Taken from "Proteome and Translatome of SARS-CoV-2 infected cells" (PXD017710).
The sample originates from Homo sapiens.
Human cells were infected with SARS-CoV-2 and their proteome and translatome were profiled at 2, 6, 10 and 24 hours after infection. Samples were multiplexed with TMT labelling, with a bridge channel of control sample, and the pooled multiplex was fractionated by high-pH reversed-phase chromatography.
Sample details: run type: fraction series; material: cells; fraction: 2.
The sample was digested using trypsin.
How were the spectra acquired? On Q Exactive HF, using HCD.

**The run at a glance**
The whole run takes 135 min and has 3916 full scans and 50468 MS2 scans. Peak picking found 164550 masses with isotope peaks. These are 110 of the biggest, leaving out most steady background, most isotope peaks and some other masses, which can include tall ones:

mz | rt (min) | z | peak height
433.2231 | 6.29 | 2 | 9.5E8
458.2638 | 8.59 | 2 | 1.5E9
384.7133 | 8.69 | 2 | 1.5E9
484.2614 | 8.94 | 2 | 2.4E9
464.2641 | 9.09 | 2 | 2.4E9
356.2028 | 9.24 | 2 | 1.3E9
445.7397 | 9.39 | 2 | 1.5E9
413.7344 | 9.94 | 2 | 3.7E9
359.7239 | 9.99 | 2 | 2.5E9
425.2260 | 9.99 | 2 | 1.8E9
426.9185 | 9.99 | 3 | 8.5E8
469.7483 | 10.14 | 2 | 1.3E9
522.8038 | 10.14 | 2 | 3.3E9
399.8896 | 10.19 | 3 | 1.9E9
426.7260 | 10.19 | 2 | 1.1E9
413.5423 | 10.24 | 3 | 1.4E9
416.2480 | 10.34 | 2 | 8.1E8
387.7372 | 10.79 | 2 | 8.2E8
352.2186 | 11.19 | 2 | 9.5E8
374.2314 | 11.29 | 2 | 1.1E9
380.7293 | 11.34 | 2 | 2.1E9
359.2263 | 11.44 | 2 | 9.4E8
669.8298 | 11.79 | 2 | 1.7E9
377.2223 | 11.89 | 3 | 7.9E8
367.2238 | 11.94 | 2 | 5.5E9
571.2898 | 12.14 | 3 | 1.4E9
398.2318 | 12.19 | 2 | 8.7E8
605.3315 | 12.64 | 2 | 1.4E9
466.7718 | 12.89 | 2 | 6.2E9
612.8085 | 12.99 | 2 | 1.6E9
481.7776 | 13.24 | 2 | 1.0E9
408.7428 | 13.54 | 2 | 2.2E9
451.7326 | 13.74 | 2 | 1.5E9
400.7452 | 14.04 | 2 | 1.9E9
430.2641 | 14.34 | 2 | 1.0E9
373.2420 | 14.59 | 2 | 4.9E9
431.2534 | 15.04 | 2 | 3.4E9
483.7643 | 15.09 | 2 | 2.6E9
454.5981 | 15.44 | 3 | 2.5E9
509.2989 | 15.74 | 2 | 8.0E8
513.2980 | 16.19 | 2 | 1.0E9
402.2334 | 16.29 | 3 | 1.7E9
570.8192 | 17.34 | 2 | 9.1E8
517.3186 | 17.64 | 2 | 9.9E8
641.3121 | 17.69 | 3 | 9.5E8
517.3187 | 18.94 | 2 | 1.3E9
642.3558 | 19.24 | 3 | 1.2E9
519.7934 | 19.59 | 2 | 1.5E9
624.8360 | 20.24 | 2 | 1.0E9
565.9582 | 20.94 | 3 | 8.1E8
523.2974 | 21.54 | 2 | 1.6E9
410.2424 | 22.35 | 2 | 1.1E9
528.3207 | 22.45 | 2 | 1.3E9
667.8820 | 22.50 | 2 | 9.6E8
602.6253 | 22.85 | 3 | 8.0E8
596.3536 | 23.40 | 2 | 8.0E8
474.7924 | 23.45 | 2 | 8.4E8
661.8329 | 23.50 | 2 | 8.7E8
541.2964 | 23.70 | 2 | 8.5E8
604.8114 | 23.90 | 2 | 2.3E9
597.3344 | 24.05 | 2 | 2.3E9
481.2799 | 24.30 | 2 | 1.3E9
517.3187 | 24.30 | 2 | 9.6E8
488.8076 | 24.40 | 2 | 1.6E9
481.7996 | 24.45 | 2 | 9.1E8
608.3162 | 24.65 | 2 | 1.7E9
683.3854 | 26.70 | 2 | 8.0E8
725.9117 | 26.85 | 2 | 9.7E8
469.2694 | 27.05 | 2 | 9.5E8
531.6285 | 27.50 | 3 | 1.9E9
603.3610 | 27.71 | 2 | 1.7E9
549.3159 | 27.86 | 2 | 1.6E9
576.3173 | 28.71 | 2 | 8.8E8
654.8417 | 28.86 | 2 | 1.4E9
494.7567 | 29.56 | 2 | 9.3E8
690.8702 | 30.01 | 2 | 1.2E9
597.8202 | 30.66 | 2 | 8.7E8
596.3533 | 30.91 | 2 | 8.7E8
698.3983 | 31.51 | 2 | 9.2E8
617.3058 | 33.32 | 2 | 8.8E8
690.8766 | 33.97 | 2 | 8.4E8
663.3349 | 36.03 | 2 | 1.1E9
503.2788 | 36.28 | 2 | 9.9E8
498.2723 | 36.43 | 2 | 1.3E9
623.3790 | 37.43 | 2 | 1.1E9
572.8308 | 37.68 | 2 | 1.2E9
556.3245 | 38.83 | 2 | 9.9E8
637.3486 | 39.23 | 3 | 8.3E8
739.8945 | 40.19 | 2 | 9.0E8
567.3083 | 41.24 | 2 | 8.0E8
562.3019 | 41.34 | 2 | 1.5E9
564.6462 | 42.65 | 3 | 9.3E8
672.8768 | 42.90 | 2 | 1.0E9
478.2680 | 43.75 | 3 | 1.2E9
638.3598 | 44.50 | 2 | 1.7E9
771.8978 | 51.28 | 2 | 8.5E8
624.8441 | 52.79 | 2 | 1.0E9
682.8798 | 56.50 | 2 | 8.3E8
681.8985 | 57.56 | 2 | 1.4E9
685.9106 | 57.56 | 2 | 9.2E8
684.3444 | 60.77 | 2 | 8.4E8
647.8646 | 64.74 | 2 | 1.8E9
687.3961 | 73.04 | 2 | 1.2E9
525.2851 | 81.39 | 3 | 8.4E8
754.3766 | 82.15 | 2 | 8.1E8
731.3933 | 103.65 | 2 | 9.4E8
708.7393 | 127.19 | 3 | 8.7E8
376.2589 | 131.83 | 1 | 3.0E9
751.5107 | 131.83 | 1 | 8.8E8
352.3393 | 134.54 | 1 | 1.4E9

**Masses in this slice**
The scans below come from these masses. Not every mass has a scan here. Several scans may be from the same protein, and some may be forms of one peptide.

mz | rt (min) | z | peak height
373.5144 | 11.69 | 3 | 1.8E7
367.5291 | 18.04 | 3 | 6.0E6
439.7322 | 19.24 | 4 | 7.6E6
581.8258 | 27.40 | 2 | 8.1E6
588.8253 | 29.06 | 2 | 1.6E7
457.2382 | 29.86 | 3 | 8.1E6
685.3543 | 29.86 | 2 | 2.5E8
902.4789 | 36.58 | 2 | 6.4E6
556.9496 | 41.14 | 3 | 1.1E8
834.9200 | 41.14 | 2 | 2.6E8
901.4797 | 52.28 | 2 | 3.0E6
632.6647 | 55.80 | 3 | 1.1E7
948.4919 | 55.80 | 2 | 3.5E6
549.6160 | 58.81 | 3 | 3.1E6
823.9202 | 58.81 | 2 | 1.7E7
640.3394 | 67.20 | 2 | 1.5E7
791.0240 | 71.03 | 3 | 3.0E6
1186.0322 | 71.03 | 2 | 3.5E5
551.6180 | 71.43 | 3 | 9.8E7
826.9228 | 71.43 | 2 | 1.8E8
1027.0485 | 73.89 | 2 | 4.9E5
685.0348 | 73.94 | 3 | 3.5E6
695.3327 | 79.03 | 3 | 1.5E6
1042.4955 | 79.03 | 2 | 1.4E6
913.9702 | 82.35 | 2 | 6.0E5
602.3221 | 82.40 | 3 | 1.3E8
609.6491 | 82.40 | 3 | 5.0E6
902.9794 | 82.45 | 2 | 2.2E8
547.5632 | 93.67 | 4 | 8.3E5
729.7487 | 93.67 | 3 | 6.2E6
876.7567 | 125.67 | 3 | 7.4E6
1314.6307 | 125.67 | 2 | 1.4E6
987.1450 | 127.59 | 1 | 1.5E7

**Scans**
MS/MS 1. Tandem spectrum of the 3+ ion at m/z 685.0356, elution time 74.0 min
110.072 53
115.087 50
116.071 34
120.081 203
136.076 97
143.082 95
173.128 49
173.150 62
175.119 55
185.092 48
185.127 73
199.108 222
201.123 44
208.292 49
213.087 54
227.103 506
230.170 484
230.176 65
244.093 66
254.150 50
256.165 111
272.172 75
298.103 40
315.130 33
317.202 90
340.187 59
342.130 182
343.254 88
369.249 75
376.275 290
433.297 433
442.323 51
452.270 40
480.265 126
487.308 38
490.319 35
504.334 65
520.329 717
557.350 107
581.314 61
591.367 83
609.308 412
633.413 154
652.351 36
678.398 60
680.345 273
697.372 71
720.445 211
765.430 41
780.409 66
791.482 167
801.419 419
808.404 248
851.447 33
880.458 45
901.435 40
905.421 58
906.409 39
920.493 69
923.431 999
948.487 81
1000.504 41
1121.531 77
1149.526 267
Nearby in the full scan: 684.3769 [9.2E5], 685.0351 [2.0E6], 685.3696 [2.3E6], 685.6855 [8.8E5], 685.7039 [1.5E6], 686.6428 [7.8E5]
Assignments:
376.28,y1 +K(+229.16)
433.30,y2 +G
520.33,y3 +S
633.41,y4 +L
720.45,y5 +S
791.48,y6 +A
317.20,b1 +(+229.16)-S
480.27,b2 +Y
609.31,b3 +E
680.35,b4 +A
808.40,b5 +Q
923.43,b6 +D
1149.53,b8 +PE
905.42,b6-H2O
906.41,b6-NH3
452.27,a2
581.31,a3
652.35,a4
780.41,a5
1121.53,a8
173.13,int. SL-CO
185.09,int. DP-CO
185.13,int. IA
199.11,int. PE-CO
201.12,int. SL
213.09,int. DP
227.10,int. PE
244.09,int. QD
315.13,int. AQD
340.19,int. PEI
342.13,int. DPE
136.08,imm(Y)
230.17,intact tag
ID: (+229.16)-SYEAQDPEIASLSGK(+229.16)
Certainty: 99%

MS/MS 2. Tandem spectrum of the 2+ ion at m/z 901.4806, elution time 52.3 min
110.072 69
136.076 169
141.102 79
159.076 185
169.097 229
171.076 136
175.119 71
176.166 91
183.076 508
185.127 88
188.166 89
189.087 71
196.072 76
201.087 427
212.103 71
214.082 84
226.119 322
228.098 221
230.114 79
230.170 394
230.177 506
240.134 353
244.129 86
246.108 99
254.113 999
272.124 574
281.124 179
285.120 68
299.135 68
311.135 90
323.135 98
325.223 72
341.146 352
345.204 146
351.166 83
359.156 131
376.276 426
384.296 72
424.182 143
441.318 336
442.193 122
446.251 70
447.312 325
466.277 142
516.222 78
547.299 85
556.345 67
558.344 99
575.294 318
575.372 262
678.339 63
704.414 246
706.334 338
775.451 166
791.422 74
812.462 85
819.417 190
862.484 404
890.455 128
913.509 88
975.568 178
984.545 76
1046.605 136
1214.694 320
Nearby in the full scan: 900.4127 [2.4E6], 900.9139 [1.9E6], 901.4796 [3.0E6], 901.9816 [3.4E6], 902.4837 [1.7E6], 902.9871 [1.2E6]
Assignments:
376.28,y1 +K(+229.16)
447.31,y2 +A
575.37,y3 +Q
704.41,y4 +E
775.45,y5 +A
862.48,y6 +S
975.57,y7 +L
1046.61,y8 +A
1214.69,y10 +PA
201.09,b2 +(+42.01)-AS
272.12,b3 +A
359.16,b4 +S
558.34,y3-NH3
183.08,b2-H2O
254.11,b3-H2O
341.15,b4-H2O
442.19,b5-H2O
244.13,a3
141.10,int. PA-CO
159.08,int. SA
169.10,int. PA
171.08,int. ST-H2O
185.13,int. AL
189.09,int. ST
212.10,int. TQ-H2O
226.12,int. QP
228.10,int. SAS-H2O
230.11,int. TQ
240.13,int. PAA
246.11,int. SAS
230.17,intact tag
ID: (+42.01)-ASASTQPAALSAEQAK(+229.16)
Certainty: 99%

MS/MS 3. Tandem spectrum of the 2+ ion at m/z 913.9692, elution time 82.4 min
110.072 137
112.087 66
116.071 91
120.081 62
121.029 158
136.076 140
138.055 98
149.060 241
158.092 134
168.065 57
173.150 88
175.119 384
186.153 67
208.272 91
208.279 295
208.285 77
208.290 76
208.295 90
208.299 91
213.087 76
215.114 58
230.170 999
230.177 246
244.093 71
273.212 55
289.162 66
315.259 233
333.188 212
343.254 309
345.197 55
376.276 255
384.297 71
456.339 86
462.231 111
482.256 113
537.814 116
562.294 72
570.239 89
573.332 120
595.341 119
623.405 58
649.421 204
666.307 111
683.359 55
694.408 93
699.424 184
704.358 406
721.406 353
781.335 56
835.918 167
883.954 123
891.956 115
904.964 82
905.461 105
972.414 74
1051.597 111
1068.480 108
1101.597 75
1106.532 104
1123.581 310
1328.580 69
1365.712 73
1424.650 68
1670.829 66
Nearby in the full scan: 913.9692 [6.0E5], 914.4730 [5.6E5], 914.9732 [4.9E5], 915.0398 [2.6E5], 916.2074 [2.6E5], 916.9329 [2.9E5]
Assignments:
175.12,y1 +R
333.19,y3 +TG
462.23,y4 +E
704.36,y6 +LE
1106.53,y10
343.25,b1 +(+229.16)-I
456.34,b2 +L
721.41,b5 +GAD(+21.98)
1123.58,b9
1365.71,b11 +LE
158.09,y1-NH3
215.11,y2-NH3
315.26,a1
904.96,precursor-H2O++
905.46,precursor-NH3++
112.09,imm(R-NH3)
230.17,intact tag
ID: (+229.16)-ILGADTSVDLEETGR + a sodium ion in place of a proton (+21.982 Da) (site open)
Certainty: 90%

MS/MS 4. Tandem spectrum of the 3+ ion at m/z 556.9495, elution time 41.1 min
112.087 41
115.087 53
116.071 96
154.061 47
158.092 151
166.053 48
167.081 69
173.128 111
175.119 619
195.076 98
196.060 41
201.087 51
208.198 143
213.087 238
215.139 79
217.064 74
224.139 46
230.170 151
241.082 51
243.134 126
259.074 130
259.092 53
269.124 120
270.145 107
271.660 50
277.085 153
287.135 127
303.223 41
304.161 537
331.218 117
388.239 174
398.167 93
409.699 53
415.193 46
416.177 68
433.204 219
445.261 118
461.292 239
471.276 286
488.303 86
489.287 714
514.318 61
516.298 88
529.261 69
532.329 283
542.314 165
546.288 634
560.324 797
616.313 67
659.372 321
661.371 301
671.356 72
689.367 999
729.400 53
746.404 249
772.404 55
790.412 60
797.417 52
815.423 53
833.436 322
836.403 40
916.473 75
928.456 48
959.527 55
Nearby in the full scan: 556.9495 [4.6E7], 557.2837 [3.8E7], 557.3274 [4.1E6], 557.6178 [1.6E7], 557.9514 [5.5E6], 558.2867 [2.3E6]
Assignments:
175.12,y1 +R
304.16,y2 +E
433.20,y3 +E
546.29,y4 +L
659.37,y5 +I
746.40,y6 +S
833.44,y7 +S
331.22,b1 +(+229.16)-T
388.24,b2 +G
489.29,b3 +T
560.32,b4 +A
689.37,b5 +E
836.40,b6 +M(+15.99)
158.09,y1-NH3
287.14,y2-NH3
415.19,y3-H2O
416.18,y3-NH3
529.26,y4-NH3
815.42,y7-H2O
916.47,y8-CH4SO
471.28,b3-H2O
542.31,b4-H2O
671.36,b5-H2O
772.40,b6-CH4SO
303.22,a1
461.29,a3
532.33,a4
661.37,a5
201.09,int. AE
215.14,int. LE-CO
241.08,int. EE-H2O
243.13,int. LE
259.07,int. EM(+15.99)-H2O
259.09,int. EE
277.09,int. EM(+15.99)
112.09,imm(R-NH3)
230.17,intact tag
ID: (+229.16)-TGTAEM(+15.99)SSILEER
Certainty: 99%

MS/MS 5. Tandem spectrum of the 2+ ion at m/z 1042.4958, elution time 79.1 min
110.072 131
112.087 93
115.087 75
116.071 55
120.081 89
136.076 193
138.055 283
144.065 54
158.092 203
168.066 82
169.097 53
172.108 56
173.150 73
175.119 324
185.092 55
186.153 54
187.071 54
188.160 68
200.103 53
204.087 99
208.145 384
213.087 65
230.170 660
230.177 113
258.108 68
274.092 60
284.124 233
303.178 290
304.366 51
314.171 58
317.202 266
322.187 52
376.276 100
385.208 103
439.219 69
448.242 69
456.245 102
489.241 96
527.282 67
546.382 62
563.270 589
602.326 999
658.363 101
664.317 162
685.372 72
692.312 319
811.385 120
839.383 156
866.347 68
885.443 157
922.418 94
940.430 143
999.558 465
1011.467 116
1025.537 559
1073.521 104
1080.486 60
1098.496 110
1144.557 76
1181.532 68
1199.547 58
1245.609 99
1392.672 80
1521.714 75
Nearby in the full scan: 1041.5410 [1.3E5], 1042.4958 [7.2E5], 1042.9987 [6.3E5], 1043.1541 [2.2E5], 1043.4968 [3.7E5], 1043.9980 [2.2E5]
Assignments:
175.12,y1 +R
303.18,y3 +AG
489.24,y5 +GE
602.33,y6 +L
885.44,y9 +PAD
1073.52,y11 +ST
1144.56,y12 +A
1245.61,y13 +T
1392.67,y14 +F
1521.71,y15 +E
317.20,b1 +(+229.16)-S
448.24,b2 +M
563.27,b3 +D
692.31,b4 +E
839.38,b5 +F
940.43,b6 +T
1011.47,b7 +A
1098.50,b8 +S
1199.55,b9 +T
158.09,y1-NH3
922.42,b6-H2O
1080.49,b8-H2O
1181.53,b9-H2O
664.32,a4
811.39,a5
169.10,int. PA
187.07,int. AD
258.11,int. GEA
284.12,int. PAD
112.09,imm(R-NH3)
120.08,imm(F)
230.17,intact tag
ID: (+229.16)-SMDEFTASTPADLGEAGR
Certainty: 99%

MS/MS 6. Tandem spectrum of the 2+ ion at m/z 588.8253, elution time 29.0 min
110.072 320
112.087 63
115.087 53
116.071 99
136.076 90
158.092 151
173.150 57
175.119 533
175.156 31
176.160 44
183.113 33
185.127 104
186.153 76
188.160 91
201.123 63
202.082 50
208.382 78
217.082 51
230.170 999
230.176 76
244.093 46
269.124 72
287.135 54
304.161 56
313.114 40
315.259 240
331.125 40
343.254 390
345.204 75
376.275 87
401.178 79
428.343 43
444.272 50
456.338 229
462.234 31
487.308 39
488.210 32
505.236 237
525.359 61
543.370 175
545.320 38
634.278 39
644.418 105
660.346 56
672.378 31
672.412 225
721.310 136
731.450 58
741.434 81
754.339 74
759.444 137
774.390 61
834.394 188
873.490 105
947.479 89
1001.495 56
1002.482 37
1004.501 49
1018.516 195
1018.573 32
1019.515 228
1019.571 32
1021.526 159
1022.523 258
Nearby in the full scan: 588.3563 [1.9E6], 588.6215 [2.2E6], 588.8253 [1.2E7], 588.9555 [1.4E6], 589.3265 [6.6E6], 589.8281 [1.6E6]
Assignments:
175.12,y1 +R
304.16,y2 +E
505.24,y4 +SN
634.28,y5 +E
721.31,y6 +S
834.39,y7 +L
343.25,b1 +(+229.16)-L
456.34,b2 +L
543.37,b3 +S
672.41,b4 +E
759.44,b5 +S
873.49,b6 +N
158.09,y1-NH3
287.14,y2-NH3
401.18,y3-NH3
488.21,y4-NH3
525.36,b3-H2O
741.43,b5-H2O
315.26,a1
428.34,a2
644.42,a4
731.45,a5
183.11,int. LS-H2O
201.12,int. LS
202.08,int. SN
217.08,int. SE
244.09,int. NE
313.11,int. ESN-H2O
331.13,int. ESN
112.09,imm(R-NH3)
230.17,intact tag
ID: (+229.16)-LLSESNER
Certainty: 99%

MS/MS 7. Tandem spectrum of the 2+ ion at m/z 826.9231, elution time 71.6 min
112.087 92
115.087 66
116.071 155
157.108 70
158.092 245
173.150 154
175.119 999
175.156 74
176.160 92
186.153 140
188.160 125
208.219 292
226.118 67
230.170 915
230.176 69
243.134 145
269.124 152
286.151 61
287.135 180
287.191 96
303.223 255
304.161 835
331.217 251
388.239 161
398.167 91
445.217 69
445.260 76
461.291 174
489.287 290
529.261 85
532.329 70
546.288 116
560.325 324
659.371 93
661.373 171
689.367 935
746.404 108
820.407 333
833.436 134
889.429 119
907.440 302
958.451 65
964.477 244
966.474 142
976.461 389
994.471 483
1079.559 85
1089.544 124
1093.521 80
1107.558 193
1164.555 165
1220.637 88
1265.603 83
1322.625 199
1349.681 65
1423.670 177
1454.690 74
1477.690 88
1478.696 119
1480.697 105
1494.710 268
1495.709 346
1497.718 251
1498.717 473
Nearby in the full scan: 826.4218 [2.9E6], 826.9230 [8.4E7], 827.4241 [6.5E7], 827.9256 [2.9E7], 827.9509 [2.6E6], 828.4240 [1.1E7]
Relative to scan 4, the neutral mass is about 16.00 Da lighter. Shared peaks include scan 4's b4, b5, y1, y2, y4, y5, y6 and y7. Moved by the same mass: scan 4's b6 to 820.41.
Assignments:
175.12,y1 +R
304.16,y2 +E
546.29,y4 +LE
659.37,y5 +I
746.40,y6 +S
833.44,y7 +S
964.48,y8 +M
1093.52,y9 +E
1164.56,y10 +A
1265.60,y11 +T
1322.63,y12 +G
331.22,b1 +(+229.16)-T
388.24,b2 +G
489.29,b3 +T
560.33,b4 +A
689.37,b5 +E
820.41,b6 +M
907.44,b7 +S
994.47,b8 +S
1107.56,b9 +I
1220.64,b10 +L
1349.68,b11 +E
157.11,y1-H2O
158.09,y1-NH3
286.15,y2-H2O
287.14,y2-NH3
529.26,y4-NH3
889.43,b7-H2O
976.46,b8-H2O
1089.54,b9-H2O
303.22,a1
461.29,a3
532.33,a4
661.37,a5
966.47,a8
1079.56,a9
243.13,int. LE
112.09,imm(R-NH3)
230.17,intact tag
ID: (+229.16)-TGTAEMSSILEER
Certainty: 99%

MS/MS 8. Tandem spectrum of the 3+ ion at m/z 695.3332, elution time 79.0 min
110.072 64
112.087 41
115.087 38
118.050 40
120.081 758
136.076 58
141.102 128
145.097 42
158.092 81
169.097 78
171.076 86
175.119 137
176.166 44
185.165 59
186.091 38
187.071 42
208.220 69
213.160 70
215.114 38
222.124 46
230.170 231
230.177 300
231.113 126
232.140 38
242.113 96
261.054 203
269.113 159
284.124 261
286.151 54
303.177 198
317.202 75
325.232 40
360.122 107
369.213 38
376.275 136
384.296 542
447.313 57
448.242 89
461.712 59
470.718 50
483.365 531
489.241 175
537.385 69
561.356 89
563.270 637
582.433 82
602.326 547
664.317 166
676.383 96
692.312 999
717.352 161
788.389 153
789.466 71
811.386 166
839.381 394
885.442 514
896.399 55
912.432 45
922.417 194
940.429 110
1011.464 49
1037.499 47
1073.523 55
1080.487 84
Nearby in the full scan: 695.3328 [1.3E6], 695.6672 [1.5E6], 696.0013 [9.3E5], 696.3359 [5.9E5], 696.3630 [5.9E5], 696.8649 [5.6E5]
The same neutral mass as scan 5, at another charge and at about the same time. Shared peaks include scan 5's b6, b7, y1, y3, y5, y6, y9 and y11.
Assignments:
175.12,y1 +R
232.14,y2 +G
303.18,y3 +A
489.24,y5 +GE
602.33,y6 +L
717.35,y7 +D
788.39,y8 +A
885.44,y9 +P
1073.52,y11 +ST
317.20,b1 +(+229.16)-S
448.24,b2 +M
563.27,b3 +D
692.31,b4 +E
839.38,b5 +F
940.43,b6 +T
1011.46,b7 +A
158.09,y1-NH3
215.11,y2-NH3
286.15,y3-NH3
922.42,b6-H2O
1080.49,b8-H2O
664.32,a4
811.39,a5
912.43,a6
141.10,int. PA-CO
169.10,int. PA
187.07,int. AD
284.12,int. PAD
112.09,imm(R-NH3)
120.08,imm(F)
230.17,intact tag
ID: (+229.16)-SMDEFTASTPADLGEAGR
Certainty: 99%

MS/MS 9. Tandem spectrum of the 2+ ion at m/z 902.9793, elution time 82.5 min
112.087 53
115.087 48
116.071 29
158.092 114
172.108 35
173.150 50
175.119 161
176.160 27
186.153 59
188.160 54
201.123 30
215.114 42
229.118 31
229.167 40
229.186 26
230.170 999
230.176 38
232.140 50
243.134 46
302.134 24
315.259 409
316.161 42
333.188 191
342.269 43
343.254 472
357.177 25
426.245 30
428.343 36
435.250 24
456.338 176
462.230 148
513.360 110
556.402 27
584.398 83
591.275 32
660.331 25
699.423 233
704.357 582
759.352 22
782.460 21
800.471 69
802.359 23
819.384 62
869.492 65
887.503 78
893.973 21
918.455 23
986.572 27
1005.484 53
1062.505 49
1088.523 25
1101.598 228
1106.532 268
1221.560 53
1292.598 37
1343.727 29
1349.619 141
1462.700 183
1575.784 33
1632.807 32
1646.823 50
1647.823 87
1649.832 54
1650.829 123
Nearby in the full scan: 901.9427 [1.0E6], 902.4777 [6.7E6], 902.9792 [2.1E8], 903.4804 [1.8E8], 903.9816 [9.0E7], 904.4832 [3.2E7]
Relative to scan 3, this peptide measures about 21.98 Da lighter. Shared peaks include that scan's b1, b2, y1, y3, y4, y6 and y10. Shifted by that mass: scan 3's b5 to 699.42, b9 to 1101.60, b11 to 1343.73.
Assignments:
175.12,y1 +R
232.14,y2 +G
333.19,y3 +T
462.23,y4 +E
591.28,y5 +E
704.36,y6 +L
819.38,y7 +D
918.46,y8 +V
1005.48,y9 +S
1106.53,y10 +T
1221.56,y11 +D
1292.60,y12 +A
1349.62,y13 +G
1462.70,y14 +L
343.25,b1 +(+229.16)-I
456.34,b2 +L
513.36,b3 +G
584.40,b4 +A
699.42,b5 +D
800.47,b6 +T
887.50,b7 +S
986.57,b8 +V
1101.60,b9 +D
1343.73,b11 +LE
158.09,y1-NH3
215.11,y2-NH3
316.16,y3-NH3
802.36,y7-NH3
1088.52,y10-H2O
782.46,b6-H2O
869.49,b7-H2O
315.26,a1
428.34,a2
556.40,a4
893.97,precursor-H2O++
201.12,int. DL-CO
229.12,int. DL
243.13,int. LE
302.13,int. SVD
357.18,int. LGAD
112.09,imm(R-NH3)
230.17,intact tag
ID: (+229.16)-ILGADTSVDLEETGR
Certainty: 99%

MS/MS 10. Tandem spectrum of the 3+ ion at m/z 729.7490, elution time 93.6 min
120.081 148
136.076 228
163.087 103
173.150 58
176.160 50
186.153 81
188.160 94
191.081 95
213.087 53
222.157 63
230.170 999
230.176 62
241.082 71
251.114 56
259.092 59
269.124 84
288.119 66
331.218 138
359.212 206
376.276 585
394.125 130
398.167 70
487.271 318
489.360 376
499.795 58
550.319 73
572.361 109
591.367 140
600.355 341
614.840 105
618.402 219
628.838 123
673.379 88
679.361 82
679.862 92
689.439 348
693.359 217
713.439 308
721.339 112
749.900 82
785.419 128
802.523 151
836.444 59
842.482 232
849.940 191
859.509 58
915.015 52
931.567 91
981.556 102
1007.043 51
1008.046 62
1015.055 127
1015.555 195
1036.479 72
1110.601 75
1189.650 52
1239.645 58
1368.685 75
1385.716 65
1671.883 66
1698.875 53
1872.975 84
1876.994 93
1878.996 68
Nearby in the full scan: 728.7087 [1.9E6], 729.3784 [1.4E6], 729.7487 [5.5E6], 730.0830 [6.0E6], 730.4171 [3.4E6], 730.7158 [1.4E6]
Assignments:
376.28,y1 +K(+229.16)
489.36,y2 +L
618.40,y3 +E
689.44,y4 +A
802.52,y5 +I
931.57,y6 +E
1189.65,y8 +EE
673.38,y9++ +R
915.02,y13++
359.21,b1 +(+229.16)-E
487.27,b2 +Q
600.36,b3 +L
713.44,b4 +L
842.48,b5 +E
499.80,b6++ +R
628.84,b8++ +EE
1385.72,b9 +E
693.36,b9++
749.90,b10++ +I
785.42,b11++ +A
1698.88,b12 +E
849.94,b12++
981.56,b6-NH3
1110.60,b7-NH3
1239.65,b8-NH3
1368.69,b9-NH3
331.22,a1
572.36,a3
241.08,int. EE-H2O
259.09,int. EE
230.17,intact tag
ID: (+229.16)-EQLLEREEEIAELK(+229.16)
Certainty: 99%

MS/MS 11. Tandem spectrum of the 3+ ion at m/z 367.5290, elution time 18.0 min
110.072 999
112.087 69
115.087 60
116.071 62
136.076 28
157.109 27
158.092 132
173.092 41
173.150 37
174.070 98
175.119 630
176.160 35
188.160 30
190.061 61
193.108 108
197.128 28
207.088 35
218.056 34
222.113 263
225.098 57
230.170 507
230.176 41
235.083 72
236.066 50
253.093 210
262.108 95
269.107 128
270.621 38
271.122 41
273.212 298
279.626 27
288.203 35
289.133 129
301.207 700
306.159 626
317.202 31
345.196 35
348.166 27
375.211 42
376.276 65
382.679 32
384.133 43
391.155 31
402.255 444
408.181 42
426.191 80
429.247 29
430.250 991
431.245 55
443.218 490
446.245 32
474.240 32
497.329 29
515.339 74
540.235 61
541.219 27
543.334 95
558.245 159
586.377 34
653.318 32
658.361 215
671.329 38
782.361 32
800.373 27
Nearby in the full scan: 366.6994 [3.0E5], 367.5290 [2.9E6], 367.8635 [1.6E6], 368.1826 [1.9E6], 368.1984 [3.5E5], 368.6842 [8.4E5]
Assignments:
175.12,y1 +R
306.16,y2 +M
443.22,y3 +H
222.11,y3++
558.25,y4 +D
279.63,y4++
671.33,y5 +L
800.37,y6 +E
301.21,b1 +(+229.16)-A
430.25,b2 +E
543.33,b3 +L
658.36,b4 +D
157.11,y1-H2O
158.09,y1-NH3
289.13,y2-NH3
426.19,y3-NH3
540.24,y4-H2O
541.22,y4-NH3
270.62,y4-H2O++
653.32,y5-H2O
782.36,y6-H2O
273.21,a1
402.26,a2
515.34,a3
225.10,int. DH-CO
253.09,int. DH
269.11,int. HM
384.13,int. DHM
110.07,imm(H)
112.09,imm(R-NH3)
230.17,intact tag
ID: (+229.16)-AELDHMR
Certainty: 99%

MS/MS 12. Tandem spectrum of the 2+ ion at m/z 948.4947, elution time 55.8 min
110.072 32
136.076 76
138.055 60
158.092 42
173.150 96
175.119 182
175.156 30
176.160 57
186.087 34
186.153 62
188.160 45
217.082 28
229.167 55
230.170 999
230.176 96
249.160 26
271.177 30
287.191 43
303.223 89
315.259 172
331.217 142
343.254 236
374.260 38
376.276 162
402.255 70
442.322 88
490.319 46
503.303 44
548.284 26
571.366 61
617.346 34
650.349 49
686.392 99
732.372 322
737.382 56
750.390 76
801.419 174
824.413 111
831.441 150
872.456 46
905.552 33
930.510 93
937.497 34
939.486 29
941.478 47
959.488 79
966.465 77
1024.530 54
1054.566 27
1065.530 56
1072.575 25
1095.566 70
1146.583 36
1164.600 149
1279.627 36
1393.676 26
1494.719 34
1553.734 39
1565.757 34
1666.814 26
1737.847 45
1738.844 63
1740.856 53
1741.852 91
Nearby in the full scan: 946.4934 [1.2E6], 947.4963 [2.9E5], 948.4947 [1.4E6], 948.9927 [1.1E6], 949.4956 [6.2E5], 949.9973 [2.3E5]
Assignments:
376.28,y1 +K(+229.16)
490.32,y2 +N
650.35,y3 +C(+57.02)
737.38,y4 +S
824.41,y5 +S
937.50,y6 +I
1024.53,y7 +S
1095.57,y8 +A
548.28,y8++
1553.73,y12
343.25,b1 +(+229.16)-I
442.32,b2 +V
571.37,b3 +E
686.39,b4 +D
801.42,b5 +D
872.46,b6 +A
959.49,b7 +S
1072.58,b8 +I
941.48,b7-H2O
1054.57,b8-H2O
315.26,a1
939.49,precursor-H2O++
230.17,intact tag
ID: (+229.16)-IVEDDASISSC(+57.02)NK(+229.16)
Certainty: 99%

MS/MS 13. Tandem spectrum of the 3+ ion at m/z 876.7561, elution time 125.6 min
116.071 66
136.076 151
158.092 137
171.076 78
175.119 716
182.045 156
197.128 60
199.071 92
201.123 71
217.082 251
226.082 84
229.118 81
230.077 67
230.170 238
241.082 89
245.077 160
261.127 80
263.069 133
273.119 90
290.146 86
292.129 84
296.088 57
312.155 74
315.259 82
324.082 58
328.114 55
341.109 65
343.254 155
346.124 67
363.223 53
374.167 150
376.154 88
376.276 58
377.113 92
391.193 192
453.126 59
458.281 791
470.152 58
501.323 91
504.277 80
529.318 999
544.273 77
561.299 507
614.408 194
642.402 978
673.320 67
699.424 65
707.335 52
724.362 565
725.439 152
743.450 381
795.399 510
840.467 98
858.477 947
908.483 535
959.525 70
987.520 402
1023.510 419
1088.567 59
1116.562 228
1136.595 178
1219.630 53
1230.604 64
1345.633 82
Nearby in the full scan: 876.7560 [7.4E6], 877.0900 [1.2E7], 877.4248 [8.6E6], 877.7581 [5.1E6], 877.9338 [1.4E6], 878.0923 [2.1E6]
Assignments:
175.12,y1 +R
290.15,y2 +D
391.19,y3 +T
504.28,y4 +L
561.30,y5 +G
724.36,y6 +Y
795.40,y7 +A
908.48,y8 +L
1023.51,y9 +D
1136.60,y10 +L
343.25,b1 +(+229.16)-L
458.28,b2 +D
529.32,b3 +A
642.40,b4 +I
743.45,b5 +T
858.48,b6 +D
987.52,b7 +E
1116.56,b8 +E
1230.60,b9 +N
1345.63,b10 +D
158.09,y1-NH3
273.12,y2-NH3
374.17,y3-NH3
544.27,y5-NH3
707.34,y6-NH3
1219.63,y11-CH4SO
725.44,b5-H2O
840.47,b6-H2O
315.26,a1
501.32,a3
614.41,a4
959.53,a7
1088.57,a8
199.07,int. TD-H2O
201.12,int. LD-CO
217.08,int. TD
229.12,int. LD
230.08,int. ND
245.08,int. DE
261.13,int. M(+15.99)L
263.07,int. DM(+15.99)
292.13,int. AYG
328.11,int. TDE-H2O
346.12,int. TDE
376.15,int. DM(+15.99)L
377.11,int. NDM(+15.99)
136.08,imm(Y)
230.17,intact tag
ID: (+229.16)-LDAITDEENDM(+15.99)LDLAYGLTDR
Certainty: 99%

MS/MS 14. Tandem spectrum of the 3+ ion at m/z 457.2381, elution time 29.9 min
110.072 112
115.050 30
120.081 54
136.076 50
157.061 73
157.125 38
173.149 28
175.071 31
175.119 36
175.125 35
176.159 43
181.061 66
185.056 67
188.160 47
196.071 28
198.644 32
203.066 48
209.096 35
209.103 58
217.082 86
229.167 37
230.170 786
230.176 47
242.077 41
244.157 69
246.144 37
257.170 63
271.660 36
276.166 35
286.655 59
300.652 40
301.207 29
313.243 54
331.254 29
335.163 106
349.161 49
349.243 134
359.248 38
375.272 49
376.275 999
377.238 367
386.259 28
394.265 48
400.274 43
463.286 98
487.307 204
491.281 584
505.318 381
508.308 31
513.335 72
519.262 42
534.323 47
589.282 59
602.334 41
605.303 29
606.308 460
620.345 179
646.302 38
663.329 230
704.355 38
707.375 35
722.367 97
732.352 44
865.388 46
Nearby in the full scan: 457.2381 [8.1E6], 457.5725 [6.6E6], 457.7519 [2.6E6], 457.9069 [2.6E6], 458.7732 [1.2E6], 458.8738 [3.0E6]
Assignments:
376.28,y1 +K(+229.16)
505.32,y2 +E
620.35,y3 +D
707.38,y4 +S
377.24,b1 +(+229.16)-F
491.28,b2 +N
606.31,b3 +D
663.33,b4 +G
865.39,b6 +SD
359.25,y1-NH3
487.31,y2-H2O
244.16,y2-H2O++
602.33,y3-H2O
589.28,b3-NH3
646.30,b4-NH3
732.35,b5-H2O
349.24,a1
463.29,a2
175.07,int. SD-CO
185.06,int. SD-H2O
203.07,int. SD
120.08,imm(F)
230.17,intact tag
ID: (+229.16)-FNDGSDEK(+229.16)
Certainty: 99%

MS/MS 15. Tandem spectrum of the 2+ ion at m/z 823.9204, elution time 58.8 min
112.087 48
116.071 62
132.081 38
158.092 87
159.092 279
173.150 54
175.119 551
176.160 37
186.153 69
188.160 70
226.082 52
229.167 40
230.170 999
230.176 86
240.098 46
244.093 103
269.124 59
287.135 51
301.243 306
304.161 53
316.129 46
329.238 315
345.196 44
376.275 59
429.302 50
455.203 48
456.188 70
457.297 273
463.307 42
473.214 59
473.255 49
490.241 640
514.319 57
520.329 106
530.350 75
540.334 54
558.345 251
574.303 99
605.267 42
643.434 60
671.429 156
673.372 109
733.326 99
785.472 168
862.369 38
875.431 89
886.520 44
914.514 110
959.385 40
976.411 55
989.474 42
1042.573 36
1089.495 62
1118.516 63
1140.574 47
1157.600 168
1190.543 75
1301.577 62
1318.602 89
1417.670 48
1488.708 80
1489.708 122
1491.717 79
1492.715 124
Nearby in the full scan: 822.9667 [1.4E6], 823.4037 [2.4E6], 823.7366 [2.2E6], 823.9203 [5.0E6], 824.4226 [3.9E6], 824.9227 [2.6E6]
Assignments:
175.12,y1 +R
304.16,y2 +E
490.24,y3 +W
605.27,y4 +D
733.33,y5 +Q
862.37,y6 +E
976.41,y7 +N
1089.50,y8 +L
1190.54,y9 +T
1318.60,y10 +Q
329.24,b1 +(+229.16)-V
457.30,b2 +Q
558.35,b3 +T
671.43,b4 +L
785.47,b5 +N
914.51,b6 +E
1042.57,b7 +Q
1157.60,b8 +D
158.09,y1-NH3
287.14,y2-NH3
473.21,y3-NH3
959.39,y7-NH3
1301.58,y10-NH3
540.33,b3-H2O
1140.57,b8-NH3
301.24,a1
429.30,a2
530.35,a3
643.43,a4
886.52,a6
226.08,int. NE-H2O
244.09,int. NE
316.13,int. WE
112.09,imm(R-NH3)
159.09,imm(W)
230.17,intact tag
ID: (+229.16)-VQTLNEQDWER
Certainty: 99%

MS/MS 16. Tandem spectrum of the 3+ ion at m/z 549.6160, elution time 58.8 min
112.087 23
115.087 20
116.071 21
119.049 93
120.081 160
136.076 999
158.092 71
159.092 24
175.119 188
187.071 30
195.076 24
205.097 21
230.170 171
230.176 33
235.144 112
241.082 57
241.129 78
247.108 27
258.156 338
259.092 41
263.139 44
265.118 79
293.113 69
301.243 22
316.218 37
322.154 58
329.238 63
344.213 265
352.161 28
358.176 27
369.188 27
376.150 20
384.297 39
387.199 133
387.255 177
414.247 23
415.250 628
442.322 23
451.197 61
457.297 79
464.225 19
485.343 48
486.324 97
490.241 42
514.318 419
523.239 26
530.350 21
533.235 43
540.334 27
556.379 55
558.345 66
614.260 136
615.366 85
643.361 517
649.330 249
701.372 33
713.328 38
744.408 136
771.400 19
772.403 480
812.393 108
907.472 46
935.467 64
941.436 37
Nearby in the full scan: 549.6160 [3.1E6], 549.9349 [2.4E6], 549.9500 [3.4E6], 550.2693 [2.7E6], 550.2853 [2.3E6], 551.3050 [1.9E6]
The same neutral mass as scan 15, in a different charge state and at about the same time. Recurring here: scan 15's b1, b2, b3, y1 and y3.
Assignments:
175.12,y1 +R
490.24,y3 +WE
329.24,b1 +(+229.16)-V
457.30,b2 +Q
558.35,b3 +T
158.09,y1-NH3
540.33,b3-H2O
301.24,a1
530.35,a3
112.09,imm(R-NH3)
159.09,imm(W)
230.17,intact tag
ID: (+229.16)-VQTLNEQDWER
Certainty: 90%
Apparently also in the isolation window: (+229.16)-NAVEEYVYEM(+15.99)R [z=3] - y2 322.15, b2 415.25, y3 451.20, b3 514.32, y4 614.26, b4 643.36, y5 713.33, b5 772.40, b6 935.47

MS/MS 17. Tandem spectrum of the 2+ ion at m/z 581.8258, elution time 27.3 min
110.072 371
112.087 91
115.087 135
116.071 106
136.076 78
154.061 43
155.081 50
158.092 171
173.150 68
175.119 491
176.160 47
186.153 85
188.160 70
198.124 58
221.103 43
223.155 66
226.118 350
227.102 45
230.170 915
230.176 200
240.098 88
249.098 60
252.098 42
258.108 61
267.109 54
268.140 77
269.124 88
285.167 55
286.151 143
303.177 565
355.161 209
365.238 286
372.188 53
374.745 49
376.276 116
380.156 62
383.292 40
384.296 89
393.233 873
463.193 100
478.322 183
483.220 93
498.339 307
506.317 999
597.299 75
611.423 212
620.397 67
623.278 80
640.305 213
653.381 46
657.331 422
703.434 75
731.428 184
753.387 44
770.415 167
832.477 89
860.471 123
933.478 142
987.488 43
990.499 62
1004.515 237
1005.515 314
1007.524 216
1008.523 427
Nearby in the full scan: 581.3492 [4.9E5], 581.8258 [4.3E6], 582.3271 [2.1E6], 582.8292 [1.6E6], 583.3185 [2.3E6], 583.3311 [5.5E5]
Assignments:
175.12,y1 +R
303.18,y2 +Q
657.33,y5 +PQE
770.42,y6 +L
393.23,b1 +(+229.16)-Y
506.32,b2 +L
731.43,b4 +PQ
860.47,b5 +E
158.09,y1-NH3
285.17,y2-H2O
286.15,y2-NH3
640.31,y5-NH3
753.39,y6-NH3
365.24,a1
478.32,a2
703.43,a4
832.48,a5
198.12,int. PQ-CO
226.12,int. PQ
240.10,int. QE-H2O
258.11,int. QE
355.16,int. PQE
483.22,int. PQEQ
112.09,imm(R-NH3)
136.08,imm(Y)
230.17,intact tag
ID: (+229.16)-YLPQEQR
Certainty: 99%

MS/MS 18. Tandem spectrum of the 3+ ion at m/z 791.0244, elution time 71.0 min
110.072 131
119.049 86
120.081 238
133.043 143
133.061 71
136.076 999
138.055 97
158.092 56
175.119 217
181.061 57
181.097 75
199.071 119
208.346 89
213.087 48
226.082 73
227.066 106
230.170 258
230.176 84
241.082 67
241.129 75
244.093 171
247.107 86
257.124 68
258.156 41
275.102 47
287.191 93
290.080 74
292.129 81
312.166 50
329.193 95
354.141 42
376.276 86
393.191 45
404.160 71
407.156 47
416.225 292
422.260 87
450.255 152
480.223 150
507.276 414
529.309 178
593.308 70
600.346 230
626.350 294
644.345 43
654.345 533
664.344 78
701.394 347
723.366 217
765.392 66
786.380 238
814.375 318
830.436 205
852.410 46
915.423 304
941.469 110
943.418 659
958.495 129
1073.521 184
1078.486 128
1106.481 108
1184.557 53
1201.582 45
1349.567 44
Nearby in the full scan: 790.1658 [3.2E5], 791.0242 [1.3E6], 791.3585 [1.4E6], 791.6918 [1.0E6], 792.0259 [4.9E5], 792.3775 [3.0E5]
Assignments:
175.12,y1 +R
393.19,y3 +AM(+15.99)
480.22,y4 +S
593.31,y5 +L
664.34,y6 +A
765.39,y7 +T
287.19,b1 +(+229.16)-G
450.26,b2 +Y
507.28,b3 +G
654.35,b4 +F
814.38,b5 +C(+57.02)
943.42,b6 +E
1106.48,b7 +Y
1349.57,b9 +QD
158.09,y1-NH3
258.16,y2-CH4SO
329.19,y3-CH4SO
416.23,y4-CH4SO
529.31,y5-CH4SO
600.35,y6-CH4SO
701.39,y7-CH4SO
830.44,y8-CH4SO
958.50,y9-CH4SO
1073.52,y10-CH4SO
1201.58,y11-CH4SO
422.26,a2
626.35,a4
786.38,a5
915.42,a6
1078.49,a7
244.09,int. QD
290.08,int. C(+57.02)E
292.13,int. YQ
407.16,int. YQD
120.08,imm(F)
133.04,imm(C(cam))
136.08,imm(Y)
230.17,intact tag
ID: (+229.16)-GYGFC(+57.02)EYQDQETALSAM(+15.99)R
Certainty: 99%

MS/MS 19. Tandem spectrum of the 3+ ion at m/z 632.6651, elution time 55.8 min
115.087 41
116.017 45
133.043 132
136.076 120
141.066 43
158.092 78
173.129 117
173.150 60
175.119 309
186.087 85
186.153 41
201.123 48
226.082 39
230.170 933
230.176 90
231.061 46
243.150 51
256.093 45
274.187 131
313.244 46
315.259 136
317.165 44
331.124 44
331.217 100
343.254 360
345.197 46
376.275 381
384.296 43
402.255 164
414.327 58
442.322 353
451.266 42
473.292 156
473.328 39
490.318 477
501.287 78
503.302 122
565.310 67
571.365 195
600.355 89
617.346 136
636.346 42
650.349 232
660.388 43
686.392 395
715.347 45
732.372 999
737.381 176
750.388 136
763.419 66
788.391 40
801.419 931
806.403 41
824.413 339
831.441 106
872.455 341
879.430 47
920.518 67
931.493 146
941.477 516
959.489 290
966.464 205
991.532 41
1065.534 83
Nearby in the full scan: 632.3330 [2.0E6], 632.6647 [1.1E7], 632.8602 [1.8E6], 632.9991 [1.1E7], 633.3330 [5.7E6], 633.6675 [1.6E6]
Same neutral mass as scan 12, at another charge and at about the same time. Shared peaks include scan 12's b5, b6, b7, y1, y2, y3, y4 and y5.
Assignments:
376.28,y1 +K(+229.16)
490.32,y2 +N
650.35,y3 +C(+57.02)
737.38,y4 +S
824.41,y5 +S
343.25,b1 +(+229.16)-I
442.32,b2 +V
571.37,b3 +E
686.39,b4 +D
801.42,b5 +D
872.46,b6 +A
959.49,b7 +S
473.29,y2-NH3
317.17,y3-NH3++
806.40,y5-H2O
941.48,b7-H2O
315.26,a1
414.33,a2
931.49,a7
173.13,int. SI-CO
201.12,int. SI
231.06,int. DD
133.04,imm(C(cam))
230.17,intact tag
ID: (+229.16)-IVEDDASISSC(+57.02)NK(+229.16)
Certainty: 99%

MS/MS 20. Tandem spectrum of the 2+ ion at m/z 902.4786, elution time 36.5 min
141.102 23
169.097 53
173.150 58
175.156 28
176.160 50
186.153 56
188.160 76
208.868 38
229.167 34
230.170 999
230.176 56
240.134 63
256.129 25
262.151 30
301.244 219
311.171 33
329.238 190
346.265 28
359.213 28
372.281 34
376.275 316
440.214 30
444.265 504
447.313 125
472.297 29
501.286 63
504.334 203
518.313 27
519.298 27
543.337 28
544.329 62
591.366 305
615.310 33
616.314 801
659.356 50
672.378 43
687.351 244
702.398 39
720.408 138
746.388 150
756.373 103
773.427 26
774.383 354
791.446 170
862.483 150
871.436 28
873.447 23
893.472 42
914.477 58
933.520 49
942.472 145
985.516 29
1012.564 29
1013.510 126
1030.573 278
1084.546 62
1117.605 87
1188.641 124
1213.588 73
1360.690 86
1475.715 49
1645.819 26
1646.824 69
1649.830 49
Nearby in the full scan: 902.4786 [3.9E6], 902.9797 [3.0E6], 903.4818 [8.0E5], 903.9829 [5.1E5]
Assignments: no ion series assigned
ID: unassigned

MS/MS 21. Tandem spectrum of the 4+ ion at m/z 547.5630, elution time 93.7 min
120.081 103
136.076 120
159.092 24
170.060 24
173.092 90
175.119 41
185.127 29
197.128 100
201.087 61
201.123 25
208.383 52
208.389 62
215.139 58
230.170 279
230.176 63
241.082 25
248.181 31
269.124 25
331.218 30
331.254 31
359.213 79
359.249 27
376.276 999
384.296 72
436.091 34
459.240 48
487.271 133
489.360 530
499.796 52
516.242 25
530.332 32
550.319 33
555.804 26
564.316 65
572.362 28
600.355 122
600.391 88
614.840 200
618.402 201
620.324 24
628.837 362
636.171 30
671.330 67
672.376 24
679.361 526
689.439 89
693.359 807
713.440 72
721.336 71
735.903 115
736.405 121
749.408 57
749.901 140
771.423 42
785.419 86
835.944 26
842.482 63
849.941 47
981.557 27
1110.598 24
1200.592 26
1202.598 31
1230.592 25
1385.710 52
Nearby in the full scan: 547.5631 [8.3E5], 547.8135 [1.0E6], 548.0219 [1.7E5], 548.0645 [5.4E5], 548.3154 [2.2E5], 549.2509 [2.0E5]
Same neutral mass as scan 10, at another charge and at about the same time. Recurring here: scan 10's b9++, b10++, b11++, b12++, y1, y2, y3 and y4.
Assignments:
376.28,y1 +K(+229.16)
489.36,y2 +L
618.40,y3 +E
689.44,y4 +A
359.21,b1 +(+229.16)-E
487.27,b2 +Q
600.36,b3 +L
713.44,b4 +L
842.48,b5 +E
499.80,b6++ +R
564.32,b7++ +E
628.84,b8++ +E
1385.71,b9 +E
693.36,b9++
749.90,b10++ +I
785.42,b11++ +A
849.94,b12++ +E
359.25,y1-NH3
600.39,y3-H2O
981.56,b6-NH3
1110.60,b7-NH3
555.80,b7-NH3++
620.32,b8-NH3++
331.22,a1
572.36,a3
173.09,int. AE-CO
185.13,int. IA
201.09,int. AE
230.17,intact tag
ID: (+229.16)-EQLLEREEEIAELK(+229.16)
Certainty: 99%

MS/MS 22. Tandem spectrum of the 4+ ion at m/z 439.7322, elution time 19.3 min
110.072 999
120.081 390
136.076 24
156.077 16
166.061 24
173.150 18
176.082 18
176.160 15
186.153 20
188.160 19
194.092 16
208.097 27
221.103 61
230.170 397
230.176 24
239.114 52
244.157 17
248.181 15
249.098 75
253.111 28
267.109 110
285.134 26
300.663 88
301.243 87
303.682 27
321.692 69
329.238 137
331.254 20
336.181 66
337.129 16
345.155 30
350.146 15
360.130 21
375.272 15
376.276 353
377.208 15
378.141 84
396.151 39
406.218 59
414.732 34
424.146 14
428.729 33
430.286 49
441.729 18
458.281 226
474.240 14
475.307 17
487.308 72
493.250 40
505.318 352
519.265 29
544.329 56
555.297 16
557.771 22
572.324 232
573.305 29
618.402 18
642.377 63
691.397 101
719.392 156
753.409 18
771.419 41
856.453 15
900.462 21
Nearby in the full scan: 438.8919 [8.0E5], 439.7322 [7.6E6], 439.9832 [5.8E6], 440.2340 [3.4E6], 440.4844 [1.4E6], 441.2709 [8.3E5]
Assignments:
376.28,y1 +K(+229.16)
505.32,y2 +E
642.38,y3 +H
321.69,y3++
771.42,y4 +E
900.46,y5 +E
519.27,y6++ +H
329.24,b1 +(+229.16)-V
458.28,b2 +E
572.32,b3 +N
719.39,b4 +F
856.45,b5 +H
428.73,b5++
493.25,b6++ +E
557.77,b7++ +E
487.31,y2-H2O
244.16,y2-H2O++
753.41,y4-H2O
377.21,y4-H2O++
441.73,y5-H2O++
555.30,b3-NH3
301.24,a1
430.29,a2
544.33,a3
691.40,a4
239.11,int. HE-CO
249.10,int. HE-H2O
267.11,int. HE
285.13,int. FH
378.14,int. HEE-H2O
396.15,int. HEE
110.07,imm(H)
120.08,imm(F)
230.17,intact tag
ID: (+229.16)-VENFHEEHEK(+229.16)
Certainty: 99%

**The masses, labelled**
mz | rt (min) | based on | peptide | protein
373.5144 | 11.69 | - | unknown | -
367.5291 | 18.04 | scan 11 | (+229.16)-AELDHMR | PPFIA1
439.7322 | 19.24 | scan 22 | (+229.16)-VENFHEEHEK(+229.16) | WAPL
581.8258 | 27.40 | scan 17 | (+229.16)-YLPQEQR | WAPL
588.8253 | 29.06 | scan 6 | (+229.16)-LLSESNER | PPFIA1 (or a close relative)
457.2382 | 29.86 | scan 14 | (+229.16)-FNDGSDEK(+229.16) | ATP5F1A
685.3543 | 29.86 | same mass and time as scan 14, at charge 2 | (+229.16)-FNDGSDEK(+229.16) | ATP5F1A
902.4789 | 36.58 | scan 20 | unknown | -
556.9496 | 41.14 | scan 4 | (+229.16)-TGTAEM(+15.99)SSILEER | ATP5F1A
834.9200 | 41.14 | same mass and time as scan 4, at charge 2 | (+229.16)-TGTAEM(+15.99)SSILEER | ATP5F1A
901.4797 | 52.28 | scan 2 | (+42.01)-ASASTQPAALSAEQAK(+229.16) | C12orf57
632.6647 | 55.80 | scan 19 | (+229.16)-IVEDDASISSC(+57.02)NK(+229.16) | WAPL
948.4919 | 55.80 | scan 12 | (+229.16)-IVEDDASISSC(+57.02)NK(+229.16) | WAPL
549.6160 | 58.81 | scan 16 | (+229.16)-VQTLNEQDWER | PPFIA1
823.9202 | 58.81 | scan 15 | (+229.16)-VQTLNEQDWER | PPFIA1
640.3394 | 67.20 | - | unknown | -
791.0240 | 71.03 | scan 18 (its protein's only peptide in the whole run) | (+229.16)-GYGFC(+57.02)EYQDQETALSAM(+15.99)R | CSTF2T (or a close relative) (rests on one peptide)
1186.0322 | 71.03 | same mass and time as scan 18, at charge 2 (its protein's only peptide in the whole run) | (+229.16)-GYGFC(+57.02)EYQDQETALSAM(+15.99)R | CSTF2T (or a close relative) (rests on one peptide)
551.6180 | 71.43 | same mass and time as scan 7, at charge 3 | (+229.16)-TGTAEMSSILEER | ATP5F1A
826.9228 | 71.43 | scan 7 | (+229.16)-TGTAEMSSILEER | ATP5F1A
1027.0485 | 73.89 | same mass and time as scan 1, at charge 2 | (+229.16)-SYEAQDPEIASLSGK(+229.16) | C12orf57
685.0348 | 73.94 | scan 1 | (+229.16)-SYEAQDPEIASLSGK(+229.16) | C12orf57
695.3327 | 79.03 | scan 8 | (+229.16)-SMDEFTASTPADLGEAGR | WAPL
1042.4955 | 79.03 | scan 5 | (+229.16)-SMDEFTASTPADLGEAGR | WAPL
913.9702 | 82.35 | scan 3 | (+229.16)-ILGADTSVDLEETGR and a sodium ion in place of a proton (+21.982 Da), position not fixed by the fragments | ATP5F1A
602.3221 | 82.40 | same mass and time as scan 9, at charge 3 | (+229.16)-ILGADTSVDLEETGR | ATP5F1A
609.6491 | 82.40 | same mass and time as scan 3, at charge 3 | (+229.16)-ILGADTSVDLEETGR plus a sodium ion in place of a proton (+21.982 Da), site not determined | ATP5F1A
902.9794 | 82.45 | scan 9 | (+229.16)-ILGADTSVDLEETGR | ATP5F1A
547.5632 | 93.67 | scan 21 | (+229.16)-EQLLEREEEIAELK(+229.16) | PPFIA1 (or a close relative)
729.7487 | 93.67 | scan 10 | (+229.16)-EQLLEREEEIAELK(+229.16) | PPFIA1 (or a close relative)
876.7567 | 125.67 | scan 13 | (+229.16)-LDAITDEENDM(+15.99)LDLAYGLTDR | FDX1
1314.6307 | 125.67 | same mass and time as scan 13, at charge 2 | (+229.16)-LDAITDEENDM(+15.99)LDLAYGLTDR | FDX1
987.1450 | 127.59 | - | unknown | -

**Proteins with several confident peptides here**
- Scans 1 and 2: 2 peptides of Protein C10 (C12orf57, Q99622). These scans cover residues 2-17 and 87-101 of its 126 residues.
- Scans 3, 4, 7, 9 and 14: 3 peptides of ATP synthase F(1) complex subunit alpha, mitochondrial (ATP5F1A, P25705). These scans cover residues 46-73 and 232-239 of its 553 residues.
- Scans 5, 8, 12, 17, 19 and 22: 4 peptides of Wings apart-like protein homolog (WAPL, Q7Z5K2). These scans cover residues 150-162, 169-178, 380-397 and 971-977 of its 1190 residues.
- Scans 6, 10, 11, 15, 16 and 21: 4 peptides of Liprin-alpha-1 (PPFIA1, Q13136). These scans cover residues 102-115, 454-461, 509-515 and 570-580 of its 1202 residues. 2 of the peptides could also come from a close relative.